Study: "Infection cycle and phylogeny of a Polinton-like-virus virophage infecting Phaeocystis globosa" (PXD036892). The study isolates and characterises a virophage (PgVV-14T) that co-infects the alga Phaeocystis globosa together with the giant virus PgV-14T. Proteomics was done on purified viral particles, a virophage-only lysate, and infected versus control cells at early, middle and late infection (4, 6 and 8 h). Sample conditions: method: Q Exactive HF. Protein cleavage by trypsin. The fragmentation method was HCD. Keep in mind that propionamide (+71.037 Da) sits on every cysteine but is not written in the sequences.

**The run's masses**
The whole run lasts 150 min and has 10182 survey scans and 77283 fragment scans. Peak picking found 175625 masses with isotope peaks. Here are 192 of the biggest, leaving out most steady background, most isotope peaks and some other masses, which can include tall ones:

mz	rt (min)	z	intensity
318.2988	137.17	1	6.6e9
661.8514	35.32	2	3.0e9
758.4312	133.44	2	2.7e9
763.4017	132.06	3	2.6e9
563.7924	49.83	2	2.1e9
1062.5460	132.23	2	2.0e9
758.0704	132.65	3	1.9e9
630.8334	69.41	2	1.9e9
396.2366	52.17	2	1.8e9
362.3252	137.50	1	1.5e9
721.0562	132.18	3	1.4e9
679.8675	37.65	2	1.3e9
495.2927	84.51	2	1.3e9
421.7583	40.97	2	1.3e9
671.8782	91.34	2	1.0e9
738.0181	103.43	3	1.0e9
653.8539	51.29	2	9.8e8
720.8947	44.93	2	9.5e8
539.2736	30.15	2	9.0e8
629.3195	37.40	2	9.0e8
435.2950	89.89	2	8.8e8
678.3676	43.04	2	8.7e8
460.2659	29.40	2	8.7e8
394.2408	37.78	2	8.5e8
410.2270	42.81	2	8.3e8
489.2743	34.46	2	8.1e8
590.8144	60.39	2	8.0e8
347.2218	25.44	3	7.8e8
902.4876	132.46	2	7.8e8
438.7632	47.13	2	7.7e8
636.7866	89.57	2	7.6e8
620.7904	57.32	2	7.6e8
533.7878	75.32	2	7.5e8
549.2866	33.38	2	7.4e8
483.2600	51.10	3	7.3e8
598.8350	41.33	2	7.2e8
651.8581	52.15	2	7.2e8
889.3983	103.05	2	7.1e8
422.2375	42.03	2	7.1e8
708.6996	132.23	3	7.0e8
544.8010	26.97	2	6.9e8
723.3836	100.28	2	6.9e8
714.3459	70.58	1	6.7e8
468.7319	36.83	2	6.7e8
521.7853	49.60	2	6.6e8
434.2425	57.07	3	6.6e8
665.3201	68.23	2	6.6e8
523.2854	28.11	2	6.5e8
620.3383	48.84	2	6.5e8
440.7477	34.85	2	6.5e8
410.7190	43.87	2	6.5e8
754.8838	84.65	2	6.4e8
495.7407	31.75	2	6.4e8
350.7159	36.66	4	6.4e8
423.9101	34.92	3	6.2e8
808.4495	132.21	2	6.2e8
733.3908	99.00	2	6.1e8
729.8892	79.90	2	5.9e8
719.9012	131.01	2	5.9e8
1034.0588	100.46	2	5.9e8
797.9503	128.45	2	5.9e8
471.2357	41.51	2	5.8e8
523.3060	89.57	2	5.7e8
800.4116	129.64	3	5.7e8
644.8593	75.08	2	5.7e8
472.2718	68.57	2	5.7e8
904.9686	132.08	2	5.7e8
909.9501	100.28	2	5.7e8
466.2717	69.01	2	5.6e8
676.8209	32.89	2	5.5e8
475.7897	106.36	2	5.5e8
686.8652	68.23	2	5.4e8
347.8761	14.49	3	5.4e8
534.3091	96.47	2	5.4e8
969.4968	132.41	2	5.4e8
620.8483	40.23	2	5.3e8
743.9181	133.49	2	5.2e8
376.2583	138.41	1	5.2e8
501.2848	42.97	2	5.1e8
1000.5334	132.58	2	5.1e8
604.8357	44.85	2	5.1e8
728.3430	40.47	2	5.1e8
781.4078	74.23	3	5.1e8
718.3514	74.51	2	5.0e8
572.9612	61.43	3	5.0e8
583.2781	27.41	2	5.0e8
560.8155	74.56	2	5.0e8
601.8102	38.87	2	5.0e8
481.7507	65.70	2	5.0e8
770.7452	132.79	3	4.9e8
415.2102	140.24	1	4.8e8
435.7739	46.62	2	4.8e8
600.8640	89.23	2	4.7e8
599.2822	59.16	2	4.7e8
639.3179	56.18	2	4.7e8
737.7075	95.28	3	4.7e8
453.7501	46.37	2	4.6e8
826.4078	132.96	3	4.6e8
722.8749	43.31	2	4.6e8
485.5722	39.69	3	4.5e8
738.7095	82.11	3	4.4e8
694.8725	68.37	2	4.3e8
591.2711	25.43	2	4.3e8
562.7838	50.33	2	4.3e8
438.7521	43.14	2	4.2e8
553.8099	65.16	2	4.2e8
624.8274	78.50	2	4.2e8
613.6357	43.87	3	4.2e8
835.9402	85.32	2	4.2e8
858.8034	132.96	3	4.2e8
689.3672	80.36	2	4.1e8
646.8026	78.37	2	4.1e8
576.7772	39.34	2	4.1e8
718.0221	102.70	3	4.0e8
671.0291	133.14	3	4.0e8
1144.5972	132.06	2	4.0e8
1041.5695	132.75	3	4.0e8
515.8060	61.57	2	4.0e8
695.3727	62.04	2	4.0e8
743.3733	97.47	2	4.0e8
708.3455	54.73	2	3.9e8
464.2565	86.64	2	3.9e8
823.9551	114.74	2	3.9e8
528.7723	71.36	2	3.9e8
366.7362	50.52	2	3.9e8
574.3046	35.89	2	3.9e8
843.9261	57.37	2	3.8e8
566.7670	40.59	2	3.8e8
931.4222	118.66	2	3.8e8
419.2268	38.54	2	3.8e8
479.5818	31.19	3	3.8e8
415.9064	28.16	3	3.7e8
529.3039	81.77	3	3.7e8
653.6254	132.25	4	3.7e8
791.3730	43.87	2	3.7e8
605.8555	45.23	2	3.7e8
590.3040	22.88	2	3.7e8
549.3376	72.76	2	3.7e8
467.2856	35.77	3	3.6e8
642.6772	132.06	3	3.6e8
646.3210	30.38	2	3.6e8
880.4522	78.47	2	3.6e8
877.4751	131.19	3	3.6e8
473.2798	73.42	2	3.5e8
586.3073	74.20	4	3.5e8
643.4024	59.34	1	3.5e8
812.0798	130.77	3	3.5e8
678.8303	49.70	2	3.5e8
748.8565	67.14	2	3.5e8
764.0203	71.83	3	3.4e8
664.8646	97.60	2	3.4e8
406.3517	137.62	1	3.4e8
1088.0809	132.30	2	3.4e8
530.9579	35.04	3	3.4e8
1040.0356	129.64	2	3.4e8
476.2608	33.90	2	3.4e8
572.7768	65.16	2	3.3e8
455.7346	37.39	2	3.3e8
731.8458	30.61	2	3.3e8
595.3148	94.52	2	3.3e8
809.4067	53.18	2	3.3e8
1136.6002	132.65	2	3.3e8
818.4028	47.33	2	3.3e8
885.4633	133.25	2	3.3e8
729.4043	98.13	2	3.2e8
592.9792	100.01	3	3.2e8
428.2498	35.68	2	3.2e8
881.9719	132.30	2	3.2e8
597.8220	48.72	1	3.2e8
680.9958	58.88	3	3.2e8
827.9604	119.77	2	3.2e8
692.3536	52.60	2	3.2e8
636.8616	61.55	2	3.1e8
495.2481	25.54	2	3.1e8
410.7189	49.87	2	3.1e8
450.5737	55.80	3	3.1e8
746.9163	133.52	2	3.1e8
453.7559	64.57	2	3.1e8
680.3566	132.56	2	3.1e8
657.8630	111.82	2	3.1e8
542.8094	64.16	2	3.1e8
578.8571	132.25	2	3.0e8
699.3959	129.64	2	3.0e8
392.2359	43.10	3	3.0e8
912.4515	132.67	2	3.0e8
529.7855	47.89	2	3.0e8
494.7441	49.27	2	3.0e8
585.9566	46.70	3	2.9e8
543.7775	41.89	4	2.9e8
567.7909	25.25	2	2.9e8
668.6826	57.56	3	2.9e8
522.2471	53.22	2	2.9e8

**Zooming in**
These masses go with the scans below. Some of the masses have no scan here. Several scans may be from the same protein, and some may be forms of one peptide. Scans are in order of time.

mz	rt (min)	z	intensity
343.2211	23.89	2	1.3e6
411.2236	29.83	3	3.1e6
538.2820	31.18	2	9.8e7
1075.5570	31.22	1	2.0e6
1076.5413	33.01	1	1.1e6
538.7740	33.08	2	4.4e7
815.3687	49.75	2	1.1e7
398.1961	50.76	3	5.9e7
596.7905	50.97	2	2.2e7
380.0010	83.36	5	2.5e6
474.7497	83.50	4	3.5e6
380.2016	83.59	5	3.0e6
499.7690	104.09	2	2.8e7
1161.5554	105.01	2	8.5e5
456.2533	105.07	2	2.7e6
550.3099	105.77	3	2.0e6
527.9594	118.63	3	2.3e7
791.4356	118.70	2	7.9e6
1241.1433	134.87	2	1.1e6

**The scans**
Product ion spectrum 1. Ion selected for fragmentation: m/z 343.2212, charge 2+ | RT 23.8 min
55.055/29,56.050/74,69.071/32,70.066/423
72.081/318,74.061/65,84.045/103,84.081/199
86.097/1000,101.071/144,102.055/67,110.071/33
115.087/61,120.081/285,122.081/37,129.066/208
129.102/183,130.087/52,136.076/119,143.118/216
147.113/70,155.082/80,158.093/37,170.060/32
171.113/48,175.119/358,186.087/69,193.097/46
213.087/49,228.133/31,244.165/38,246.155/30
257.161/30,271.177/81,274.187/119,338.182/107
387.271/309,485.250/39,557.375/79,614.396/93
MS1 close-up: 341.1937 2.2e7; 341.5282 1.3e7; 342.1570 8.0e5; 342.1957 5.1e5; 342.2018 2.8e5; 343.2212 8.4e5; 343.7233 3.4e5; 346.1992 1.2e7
Matched peaks:
175.12: y1+ +R
274.19: y2+ +V
387.27: y3+ +I
557.38: y5+ +GI
614.40: y6+ +G
129.07: b2+ +AG
186.09: b3+ +G
257.16: y2-NH3+
101.07: a2+
158.09: a3+
143.12: int(GI-CO)
171.11: int(GI)
228.13: int(GGI)
72.08: immonium V
86.10: immonium L/I
Assignment: AGGIIVR
Confidence: firm, 99%
Source protein: Large ribosomal subunit protein bL27c (rpl27, G9FIE0, Phaeocystis antarctica)

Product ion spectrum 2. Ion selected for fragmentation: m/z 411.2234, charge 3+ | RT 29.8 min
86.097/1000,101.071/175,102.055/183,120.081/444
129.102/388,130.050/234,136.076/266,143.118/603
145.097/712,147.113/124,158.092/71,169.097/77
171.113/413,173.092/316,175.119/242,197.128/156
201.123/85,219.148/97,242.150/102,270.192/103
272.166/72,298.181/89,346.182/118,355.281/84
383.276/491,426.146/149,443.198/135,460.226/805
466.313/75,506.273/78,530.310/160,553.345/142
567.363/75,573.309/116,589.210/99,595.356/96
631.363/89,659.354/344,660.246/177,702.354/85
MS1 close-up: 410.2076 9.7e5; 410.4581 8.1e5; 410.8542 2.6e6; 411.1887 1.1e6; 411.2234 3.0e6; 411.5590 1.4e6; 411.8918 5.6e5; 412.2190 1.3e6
Matched peaks:
175.12: y1+ +R
346.18: y3+ +NG
460.23: y4+ +N
573.31: y5+ +I
702.35: y6+ +E
270.19: b2+ +RL
383.28: b3+ +L
530.31: b4+ +M(ox)
659.35: b5+ +E
158.09: y1-NH3+
443.20: y4-NH3+
466.31: b4-CH4SO+
595.36: b5-CH4SO+
355.28: a3+
631.36: a5+
86.10: immonium L/I
102.06: immonium E
Assignment: RLLM(ox)EINNGR
Confidence: firm, 99%
Source protein: Uncharacterized protein (PANT1444_LOCUS19382, A0A7S0I1K4, Phaeocystis antarctica)

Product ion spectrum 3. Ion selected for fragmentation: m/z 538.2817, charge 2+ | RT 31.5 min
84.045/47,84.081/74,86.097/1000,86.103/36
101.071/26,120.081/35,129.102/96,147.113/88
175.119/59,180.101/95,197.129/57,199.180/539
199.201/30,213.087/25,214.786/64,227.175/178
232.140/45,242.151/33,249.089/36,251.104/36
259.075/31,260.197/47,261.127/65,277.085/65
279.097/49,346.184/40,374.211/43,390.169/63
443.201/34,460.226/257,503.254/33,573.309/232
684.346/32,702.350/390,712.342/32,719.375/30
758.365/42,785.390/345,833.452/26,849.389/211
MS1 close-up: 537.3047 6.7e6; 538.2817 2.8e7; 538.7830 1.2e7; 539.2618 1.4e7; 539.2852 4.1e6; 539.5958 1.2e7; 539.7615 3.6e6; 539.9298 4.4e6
Compared with scan 2, this peptide measures about 156.10 Da lighter. The peaks in common include that scan's y1+, y3+, y4+, y5+ and y6+. Shifted by that mass: scan 2's b3+ to 227.18 (b2+ here), b4+ to 374.21 (b3+ here), b5+ to 503.25 (b4+ here).
Matched peaks:
175.12: y1+ +R
232.14: y2+ +G
346.18: y3+ +N
460.23: y4+ +N
573.31: y5+ +I
702.35: y6+ +E
849.39: y7+ +M(ox)
227.18: b2+ +LL
374.21: b3+ +M(ox)
503.25: b4+ +E
443.20: y4-NH3+
684.35: y6-H2O+
785.39: y7-CH4SO+
199.18: a2+
249.09: int(M(ox)E-CO)
259.08: int(M(ox)E-H2O)
261.13: int(LM(ox))
277.09: int(M(ox)E)
390.17: int(LM(ox)E)
84.05: immonium E-H2O
86.10: immonium L/I
Assignment: LLM(ox)EINNGR
Confidence: firm, 99%
Source protein: Uncharacterized protein (PANT1444_LOCUS19382, A0A7S0I1K4, Phaeocystis antarctica)

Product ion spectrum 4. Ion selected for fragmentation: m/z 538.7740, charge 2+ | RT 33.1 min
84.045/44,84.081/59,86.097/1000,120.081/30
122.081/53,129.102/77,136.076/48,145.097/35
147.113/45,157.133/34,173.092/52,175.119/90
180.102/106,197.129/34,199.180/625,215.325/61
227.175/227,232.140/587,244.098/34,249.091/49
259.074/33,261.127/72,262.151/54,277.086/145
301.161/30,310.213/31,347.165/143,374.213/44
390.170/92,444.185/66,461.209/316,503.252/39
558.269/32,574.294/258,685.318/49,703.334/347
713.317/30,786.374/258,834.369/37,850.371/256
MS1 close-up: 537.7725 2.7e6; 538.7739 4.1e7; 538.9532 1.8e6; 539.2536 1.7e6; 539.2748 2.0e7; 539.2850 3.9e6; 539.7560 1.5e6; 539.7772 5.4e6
Relative to scan 3, this peptide measures about 0.98 Da heavier. Recurring here: scan 3's b2+, b3+, b4+, y1+ and y2+. Shifted by that mass: that scan's y3+ to 347.17, y4+ to 461.21, y5+ to 574.29, y6+ to 703.33, y7+ to 850.37.
Matched peaks:
175.12: y1+ +R
232.14: y2+ +G
347.17: y3+ +N(deam)
461.21: y4+ +N
574.29: y5+ +I
703.33: y6+ +E
850.37: y7+ +M(ox)
227.18: b2+ +LL
374.21: b3+ +M(ox)
503.25: b4+ +E
444.19: y4-NH3+
786.37: y7-CH4SO+
310.21: b3-CH4SO+
199.18: a2+
249.09: int(M(ox)E-CO)
259.07: int(M(ox)E-H2O)
261.13: int(LM(ox))
277.09: int(M(ox)E)
390.17: int(LM(ox)E)
84.05: immonium E-H2O
86.10: immonium L/I
Assignment: LLM(ox)EINN(deam)GR
Confidence: firm, 99%
Source protein: Uncharacterized protein (PANT1444_LOCUS19382, A0A7S0I1K4, Phaeocystis antarctica)

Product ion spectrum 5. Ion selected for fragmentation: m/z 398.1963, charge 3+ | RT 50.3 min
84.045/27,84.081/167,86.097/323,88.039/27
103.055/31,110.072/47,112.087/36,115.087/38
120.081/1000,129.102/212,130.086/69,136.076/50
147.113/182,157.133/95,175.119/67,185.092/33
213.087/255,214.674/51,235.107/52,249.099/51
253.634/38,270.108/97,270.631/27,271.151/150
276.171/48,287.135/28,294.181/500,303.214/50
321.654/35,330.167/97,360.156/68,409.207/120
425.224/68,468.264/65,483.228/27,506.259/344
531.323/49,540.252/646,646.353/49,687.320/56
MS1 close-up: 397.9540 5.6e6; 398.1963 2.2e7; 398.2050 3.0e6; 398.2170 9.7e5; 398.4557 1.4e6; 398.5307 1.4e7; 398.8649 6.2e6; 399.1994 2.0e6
Matched peaks:
147.11: y1+ +K
294.18: y2+ +F
409.21: y3+ +D
506.26: y4+ +P
253.63: y4++
271.15: b3+ +GGR
425.22: b5+ +PG
540.25: b6+ +D
270.63: b6++
687.32: b7+ +F
129.10: y1-H2O+
130.09: y1-NH3+
276.17: y2-H2O+
185.09: int(PD-CO)
213.09: int(PD)
270.11: int(PGD)
360.16: int(DFP)
84.08: immonium K-NH3
88.04: immonium D
112.09: immonium R-NH3
120.08: immonium F
Assignment: GGRPGDFPDFK
Confidence: firm, 99%
Source protein: Uncharacterized protein (PANT1444_LOCUS19382, A0A7S0I1K4, Phaeocystis antarctica)

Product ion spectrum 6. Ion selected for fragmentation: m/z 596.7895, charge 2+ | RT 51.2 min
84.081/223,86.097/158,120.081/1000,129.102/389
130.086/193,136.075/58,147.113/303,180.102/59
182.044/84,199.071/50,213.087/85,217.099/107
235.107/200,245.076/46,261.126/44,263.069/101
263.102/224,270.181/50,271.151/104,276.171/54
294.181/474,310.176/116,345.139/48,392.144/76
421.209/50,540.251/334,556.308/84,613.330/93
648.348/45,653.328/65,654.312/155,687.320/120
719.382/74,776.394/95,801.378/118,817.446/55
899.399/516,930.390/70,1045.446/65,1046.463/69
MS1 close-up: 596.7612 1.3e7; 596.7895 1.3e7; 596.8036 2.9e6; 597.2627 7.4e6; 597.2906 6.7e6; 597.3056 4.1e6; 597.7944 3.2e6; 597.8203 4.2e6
The same neutral mass as scan 5, in a different charge state. Recurring here: that scan's b3+, b6+, b7+, y1+ and y2+.
Matched peaks:
147.11: y1+ +K
294.18: y2+ +F
653.33: y5+ +FPD
271.15: b3+ +GGR
540.25: b6+ +PGD
687.32: b7+ +F
899.40: b9+ +PD
1046.46: b10+ +F
129.10: y1-H2O+
130.09: y1-NH3+
276.17: y2-H2O+
213.09: int(PD)
84.08: immonium K-NH3
120.08: immonium F
Assignment: GGRPGDFPDFK
Confidence: firm, 99%
Source protein: Uncharacterized protein (PANT1444_LOCUS19382, A0A7S0I1K4, Phaeocystis antarctica)
Probable second peptide in the scan: FDEFSEQYK/2 at m/z 596.76, with b2+ 263.10, y2+ 310.18, b3+ 392.14, y5+ 654.31, y6+ 801.38, y8+ 1045.45

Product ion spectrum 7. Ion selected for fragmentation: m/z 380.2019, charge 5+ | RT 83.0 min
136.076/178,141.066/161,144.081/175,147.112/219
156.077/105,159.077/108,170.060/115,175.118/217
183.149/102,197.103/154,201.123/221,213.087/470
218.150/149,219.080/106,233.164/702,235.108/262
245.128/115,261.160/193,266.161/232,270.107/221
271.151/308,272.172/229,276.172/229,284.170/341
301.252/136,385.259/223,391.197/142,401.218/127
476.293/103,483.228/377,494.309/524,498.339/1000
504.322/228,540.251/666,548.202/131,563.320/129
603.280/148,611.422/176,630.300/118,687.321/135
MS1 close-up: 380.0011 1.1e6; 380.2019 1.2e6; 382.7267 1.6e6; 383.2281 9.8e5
Matched peaks:
147.11: y1+ +K
284.17: y2+ +H
494.31: y4+ +PL
271.15: b3+ +GGR
540.25: b6+ +PGD
687.32: b7+ +F
266.16: y2-H2O+
476.29: y4-H2O+
270.11: int(PGD)
391.20: int(DFK)
603.28: int(PDFKD)
Assignment: GGRPGDFPDFKDIPLHK picked at isotope +1
Confidence: good, 90%
Source protein: Uncharacterized protein (PANT1444_LOCUS19382, A0A7S0I1K4, Phaeocystis antarctica)

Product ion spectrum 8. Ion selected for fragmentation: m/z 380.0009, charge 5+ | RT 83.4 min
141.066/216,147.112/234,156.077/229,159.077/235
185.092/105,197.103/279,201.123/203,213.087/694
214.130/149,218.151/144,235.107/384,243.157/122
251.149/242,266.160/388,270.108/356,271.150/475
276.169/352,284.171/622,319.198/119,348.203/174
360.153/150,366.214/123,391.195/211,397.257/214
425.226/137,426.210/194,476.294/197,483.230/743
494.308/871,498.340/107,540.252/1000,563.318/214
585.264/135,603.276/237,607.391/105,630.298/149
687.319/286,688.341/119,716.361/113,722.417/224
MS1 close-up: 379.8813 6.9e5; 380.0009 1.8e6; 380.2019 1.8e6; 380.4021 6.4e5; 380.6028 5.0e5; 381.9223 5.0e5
Against scan 5, this peptide measures about 703.40 Da heavier. Recurring here: that scan's b3+, b5+, b6+, b7+ and y1+.
Matched peaks:
147.11: y1+ +K
284.17: y2+ +H
397.26: y3+ +L
494.31: y4+ +P
607.39: y5+ +I
722.42: y6+ +D
271.15: b3+ +GGR
425.23: b5+ +PG
540.25: b6+ +D
687.32: b7+ +F
266.16: y2-H2O+
476.29: y4-H2O+
243.16: a3+
270.11: int(PGD)
348.20: int(PLH)
360.15: int(DFP)
391.20: int(DFK)
426.21: int(RPGD)
603.28: int(PDFKD)
716.36: int(PDFKDI)
Assignment: GGRPGDFPDFKDIPLHK
Confidence: firm, 99%
Source protein: Uncharacterized protein (PANT1444_LOCUS19382, A0A7S0I1K4, Phaeocystis antarctica)

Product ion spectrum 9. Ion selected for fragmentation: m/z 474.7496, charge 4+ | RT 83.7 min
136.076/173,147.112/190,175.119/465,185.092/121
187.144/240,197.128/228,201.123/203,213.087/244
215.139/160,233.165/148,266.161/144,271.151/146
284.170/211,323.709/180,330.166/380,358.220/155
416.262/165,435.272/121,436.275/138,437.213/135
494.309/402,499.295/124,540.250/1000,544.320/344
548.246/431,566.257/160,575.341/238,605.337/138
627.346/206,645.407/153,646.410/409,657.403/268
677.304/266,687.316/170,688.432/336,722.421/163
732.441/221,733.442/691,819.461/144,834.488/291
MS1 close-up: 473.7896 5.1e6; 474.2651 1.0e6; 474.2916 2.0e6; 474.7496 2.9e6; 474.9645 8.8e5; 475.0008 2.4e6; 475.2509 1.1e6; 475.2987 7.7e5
Same neutral mass as scan 8, in a different charge state and at about the same time. The peaks in common include scan 8's b3+, b6+, b7+, y1+, y2+, y4+ and y6+.
Matched peaks:
147.11: y1+ +K
284.17: y2+ +H
494.31: y4+ +PL
722.42: y6+ +DI
499.30: y8++ +FK
605.34: y10++ +PD
271.15: b3+ +GGR
540.25: b6+ +PGD
687.32: b7+ +F
266.16: y2-H2O+
Assignment: GGRPGDFPDFKDIPLHK
Confidence: firm, 99%
Source protein: Uncharacterized protein (PANT1444_LOCUS19382, A0A7S0I1K4, Phaeocystis antarctica)

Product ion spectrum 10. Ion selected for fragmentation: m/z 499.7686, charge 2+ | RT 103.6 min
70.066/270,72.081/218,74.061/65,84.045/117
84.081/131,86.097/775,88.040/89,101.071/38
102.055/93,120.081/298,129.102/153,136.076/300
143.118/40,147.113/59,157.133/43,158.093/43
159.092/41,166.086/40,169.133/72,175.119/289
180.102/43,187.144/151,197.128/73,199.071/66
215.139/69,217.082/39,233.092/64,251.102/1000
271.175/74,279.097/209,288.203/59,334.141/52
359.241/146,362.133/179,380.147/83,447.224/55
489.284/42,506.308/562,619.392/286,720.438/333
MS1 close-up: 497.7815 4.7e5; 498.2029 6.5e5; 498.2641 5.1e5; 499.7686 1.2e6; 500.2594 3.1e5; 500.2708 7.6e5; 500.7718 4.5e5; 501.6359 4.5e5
Matched peaks:
175.12: y1+ +R
288.20: y2+ +L
359.24: y3+ +A
506.31: y4+ +F
619.39: y5+ +L
720.44: y6+ +T
279.10: b2+ +DY
380.15: b3+ +T
158.09: y1-NH3+
271.18: y2-NH3+
489.28: y4-NH3+
362.13: b3-H2O+
88.04: a1+
251.10: a2+
187.14: int(TL-CO)
197.13: int(TL-H2O)
215.14: int(TL)
74.06: immonium T
86.10: immonium L/I
120.08: immonium F
136.08: immonium Y
Assignment: DYTLFALR
Confidence: firm, 99%
Source protein: Large ribosomal subunit protein bL27c (rpl27, G9FIE0, Phaeocystis antarctica)

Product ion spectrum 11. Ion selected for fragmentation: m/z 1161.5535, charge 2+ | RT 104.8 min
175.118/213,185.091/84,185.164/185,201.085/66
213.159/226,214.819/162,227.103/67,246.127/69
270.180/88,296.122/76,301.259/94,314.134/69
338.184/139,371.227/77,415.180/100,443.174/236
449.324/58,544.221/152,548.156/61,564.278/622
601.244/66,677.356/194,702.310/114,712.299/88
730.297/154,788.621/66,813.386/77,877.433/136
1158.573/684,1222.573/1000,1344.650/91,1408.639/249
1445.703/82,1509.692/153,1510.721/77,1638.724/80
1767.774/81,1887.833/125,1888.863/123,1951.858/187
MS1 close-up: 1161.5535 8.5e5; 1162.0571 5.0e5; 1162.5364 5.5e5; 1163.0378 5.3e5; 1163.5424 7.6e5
Matched peaks: nothing assigned
Assignment: no confident match

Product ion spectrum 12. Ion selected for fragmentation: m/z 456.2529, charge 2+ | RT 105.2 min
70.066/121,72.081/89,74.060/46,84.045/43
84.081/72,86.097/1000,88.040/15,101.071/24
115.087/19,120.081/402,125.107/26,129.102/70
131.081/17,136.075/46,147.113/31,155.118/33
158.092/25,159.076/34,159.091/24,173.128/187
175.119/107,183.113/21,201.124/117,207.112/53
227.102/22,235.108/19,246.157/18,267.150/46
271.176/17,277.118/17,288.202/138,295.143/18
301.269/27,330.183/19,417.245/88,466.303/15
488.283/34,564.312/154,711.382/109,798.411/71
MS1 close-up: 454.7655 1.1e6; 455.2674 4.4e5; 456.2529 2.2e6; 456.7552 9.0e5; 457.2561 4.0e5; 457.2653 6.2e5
Matched peaks:
175.12: y1+ +R
288.20: y2+ +L
417.25: y3+ +E
564.31: y4+ +F
711.38: y5+ +F
798.41: y6+ +S
201.12: b2+ +LS
158.09: y1-NH3+
271.18: y2-NH3+
183.11: b2-H2O+
330.18: b3-H2O+
173.13: a2+
207.11: int(SF-CO)
235.11: int(SF)
267.15: int(FF-CO)
277.12: int(FE)
295.14: int(FF)
84.05: immonium E-H2O
86.10: immonium L/I
120.08: immonium F
Assignment: LSFFELR
Confidence: firm, 99%
Source protein: Kinesin-like protein (PANT1444_LOCUS15221, A0A7S0HPT0, Phaeocystis antarctica)

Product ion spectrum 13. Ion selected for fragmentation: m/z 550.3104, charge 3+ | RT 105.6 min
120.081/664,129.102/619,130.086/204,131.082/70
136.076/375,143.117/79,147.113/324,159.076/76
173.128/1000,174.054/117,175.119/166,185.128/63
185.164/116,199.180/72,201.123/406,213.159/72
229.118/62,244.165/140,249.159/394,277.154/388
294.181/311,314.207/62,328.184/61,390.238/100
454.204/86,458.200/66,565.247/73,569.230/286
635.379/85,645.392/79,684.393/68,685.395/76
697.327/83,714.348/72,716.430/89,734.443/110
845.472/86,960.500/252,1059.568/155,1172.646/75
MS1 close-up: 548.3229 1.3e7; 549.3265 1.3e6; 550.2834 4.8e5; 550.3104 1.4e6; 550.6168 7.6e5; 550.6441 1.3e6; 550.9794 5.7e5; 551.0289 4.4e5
Matched peaks:
147.11: y1+ +K
244.17: y2+ +P
645.39: y6+
716.43: y7+ +A
845.47: y8+ +E
960.50: y9+ +D
1059.57: y10+ +V
1172.65: y11+ +L
201.12: b2+ +SI
314.21: b3+ +L
129.10: y1-H2O+
130.09: y1-NH3+
173.13: a2+
185.16: int(LV-CO)
213.16: int(LV)
249.16: int(LY-CO)
277.15: int(LY)
328.18: int(LVD)
390.24: int(ILY)
136.08: immonium Y
Assignment: SILYLVDEATTAKPK
Confidence: firm, 99%
Source protein: 4Fe-4S ferredoxin-type domain-containing protein (PANT1444_LOCUS3864, A0A7S0E8E2, Phaeocystis antarctica)

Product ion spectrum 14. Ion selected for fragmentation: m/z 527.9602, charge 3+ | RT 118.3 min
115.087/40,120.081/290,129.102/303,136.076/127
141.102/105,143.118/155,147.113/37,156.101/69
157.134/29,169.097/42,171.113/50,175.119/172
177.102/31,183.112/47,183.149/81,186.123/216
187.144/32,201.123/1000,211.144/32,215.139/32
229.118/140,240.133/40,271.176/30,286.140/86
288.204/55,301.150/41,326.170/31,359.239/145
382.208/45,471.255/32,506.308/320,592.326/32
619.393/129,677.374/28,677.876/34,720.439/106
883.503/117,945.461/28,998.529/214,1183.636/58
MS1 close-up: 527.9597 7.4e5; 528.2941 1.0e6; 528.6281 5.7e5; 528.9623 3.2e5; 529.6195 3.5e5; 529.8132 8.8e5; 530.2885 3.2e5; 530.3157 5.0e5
Against scan 10, the neutral mass is about 583.34 Da heavier. The peaks in common include that scan's y1+, y2+, y3+, y4+, y5+ and y6+.
Matched peaks:
175.12: y1+ +R
288.20: y2+ +L
359.24: y3+ +A
506.31: y4+ +F
619.39: y5+ +L
720.44: y6+ +T
883.50: y7+ +Y
998.53: y8+ +D
1183.64: y10+ +GK
592.33: y10++
677.37: y12++ +GI
229.12: b2+ +DI
286.14: b3+ +G
271.18: y2-NH3+
945.46: b9-H2O+
201.12: a2+
143.12: int(IG-CO)
171.11: int(IG)
186.12: int(GK)
187.14: int(TL-CO)
215.14: int(TL)
301.15: int(GKD)
120.08: immonium F
136.08: immonium Y
677.88: y12++ M+1
Assignment: DIGIGKDYTLFALR
Confidence: firm, 99%
Source protein: Large ribosomal subunit protein bL27c (rpl27, G9FIE0, Phaeocystis antarctica)

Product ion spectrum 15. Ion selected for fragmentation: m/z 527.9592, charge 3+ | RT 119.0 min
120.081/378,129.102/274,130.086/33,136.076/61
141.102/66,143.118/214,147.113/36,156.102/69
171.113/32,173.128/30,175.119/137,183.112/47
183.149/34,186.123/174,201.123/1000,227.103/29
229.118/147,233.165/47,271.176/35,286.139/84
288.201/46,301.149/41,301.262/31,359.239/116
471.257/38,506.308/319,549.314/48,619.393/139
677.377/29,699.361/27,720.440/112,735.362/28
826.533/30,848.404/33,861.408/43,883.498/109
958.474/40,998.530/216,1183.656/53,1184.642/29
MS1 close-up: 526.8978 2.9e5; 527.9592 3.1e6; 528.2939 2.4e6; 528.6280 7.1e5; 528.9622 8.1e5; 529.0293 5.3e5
Same precursor as scan 14. The peaks in common include scan 14's y3+, y4+, y5+, y6+, y7+, y8+, y10+ and y12++.
Matched peaks:
175.12: y1+ +R
288.20: y2+ +L
359.24: y3+ +A
506.31: y4+ +F
619.39: y5+ +L
720.44: y6+ +T
883.50: y7+ +Y
998.53: y8+ +D
1183.66: y10+ +GK
677.38: y12++ +GI
229.12: b2+ +DI
286.14: b3+ +G
699.36: b7+
271.18: y2-NH3+
201.12: a2+
143.12: int(IG-CO)
171.11: int(IG)
186.12: int(GK)
301.15: int(GKD)
120.08: immonium F
136.08: immonium Y
Assignment: DIGIGKDYTLFALR
Confidence: firm, 99%
Source protein: Large ribosomal subunit protein bL27c (rpl27, G9FIE0, Phaeocystis antarctica)

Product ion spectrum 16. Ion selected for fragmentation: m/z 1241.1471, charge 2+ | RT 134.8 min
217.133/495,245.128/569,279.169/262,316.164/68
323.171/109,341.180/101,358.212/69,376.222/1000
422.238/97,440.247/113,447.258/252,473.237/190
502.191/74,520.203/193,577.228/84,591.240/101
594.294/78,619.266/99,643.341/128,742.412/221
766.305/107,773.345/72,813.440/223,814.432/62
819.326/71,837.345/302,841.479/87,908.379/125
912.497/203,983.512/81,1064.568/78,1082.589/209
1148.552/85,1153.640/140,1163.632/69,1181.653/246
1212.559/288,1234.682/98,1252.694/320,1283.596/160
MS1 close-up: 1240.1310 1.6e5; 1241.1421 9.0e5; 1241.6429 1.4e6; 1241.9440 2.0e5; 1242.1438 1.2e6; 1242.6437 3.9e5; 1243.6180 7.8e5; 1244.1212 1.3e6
Matched peaks:
341.18: b4+
440.25: b5+ +V
912.50: b9+
1082.59: b11+ +GL
245.13: y2-H2O+
323.17: b4-H2O+
422.24: b5-H2O+
1064.57: b11-H2O+
Assignment: VPGSVPFLDGLILPYTGEVMMPF picked at isotope +2
Confidence: tentative, 60%
Source protein: Uncharacterized protein (PANT1444_LOCUS19382, A0A7S0I1K4, Phaeocystis antarctica), if the peptide is right

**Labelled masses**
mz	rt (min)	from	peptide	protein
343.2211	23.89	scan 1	AGGIIVR	rpl27
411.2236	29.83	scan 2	RLLM(ox)EINNGR	Uncharacterized protein (A0A7S0I1K4)
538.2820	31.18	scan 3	LLM(ox)EINNGR	Uncharacterized protein (A0A7S0I1K4)
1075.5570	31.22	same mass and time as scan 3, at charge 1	LLM(ox)EINNGR	Uncharacterized protein (A0A7S0I1K4)
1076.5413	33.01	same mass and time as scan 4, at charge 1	LLM(ox)EINN(deam)GR	Uncharacterized protein (A0A7S0I1K4)
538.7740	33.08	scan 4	LLM(ox)EINN(deam)GR	Uncharacterized protein (A0A7S0I1K4)
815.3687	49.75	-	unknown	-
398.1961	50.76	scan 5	GGRPGDFPDFK	Uncharacterized protein (A0A7S0I1K4)
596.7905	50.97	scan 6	GGRPGDFPDFK	Uncharacterized protein (A0A7S0I1K4)
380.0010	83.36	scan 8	GGRPGDFPDFKDIPLHK	Uncharacterized protein (A0A7S0I1K4)
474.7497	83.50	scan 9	GGRPGDFPDFKDIPLHK	Uncharacterized protein (A0A7S0I1K4)
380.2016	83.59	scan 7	GGRPGDFPDFKDIPLHK picked at isotope +1	Uncharacterized protein (A0A7S0I1K4)
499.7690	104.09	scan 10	DYTLFALR	rpl27
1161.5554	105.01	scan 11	unknown	-
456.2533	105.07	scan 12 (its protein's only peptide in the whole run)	LSFFELR	Kinesin-like protein (A0A7S0HPT0) (rests on one peptide)
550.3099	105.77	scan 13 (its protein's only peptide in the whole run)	SILYLVDEATTAKPK	4Fe-4S ferredoxin-type domain-containing protein (A0A7S0E8E2) (rests on one peptide)
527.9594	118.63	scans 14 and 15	DIGIGKDYTLFALR	rpl27
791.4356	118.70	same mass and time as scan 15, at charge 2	DIGIGKDYTLFALR	rpl27
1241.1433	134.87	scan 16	VPGSVPFLDGLILPYTGEVMMPF picked at isotope +2 (uncertain)	Uncharacterized protein (A0A7S0I1K4), if the peptide is right

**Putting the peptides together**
- Scans 1, 10, 14 and 15: 3 peptides of Large ribosomal subunit protein bL27c (rpl27, G9FIE0, Phaeocystis antarctica). These scans cover residues 33-39 and 50-63 of its 81 residues.
- Scans 2, 3, 4, 5, 6, 7, 8 and 9: 4 peptides of Uncharacterized protein (PANT1444_LOCUS19382, A0A7S0I1K4, Phaeocystis antarctica). These scans cover residues 145-161 and 183-192 of its 229 residues. Scan 16 may belong here too.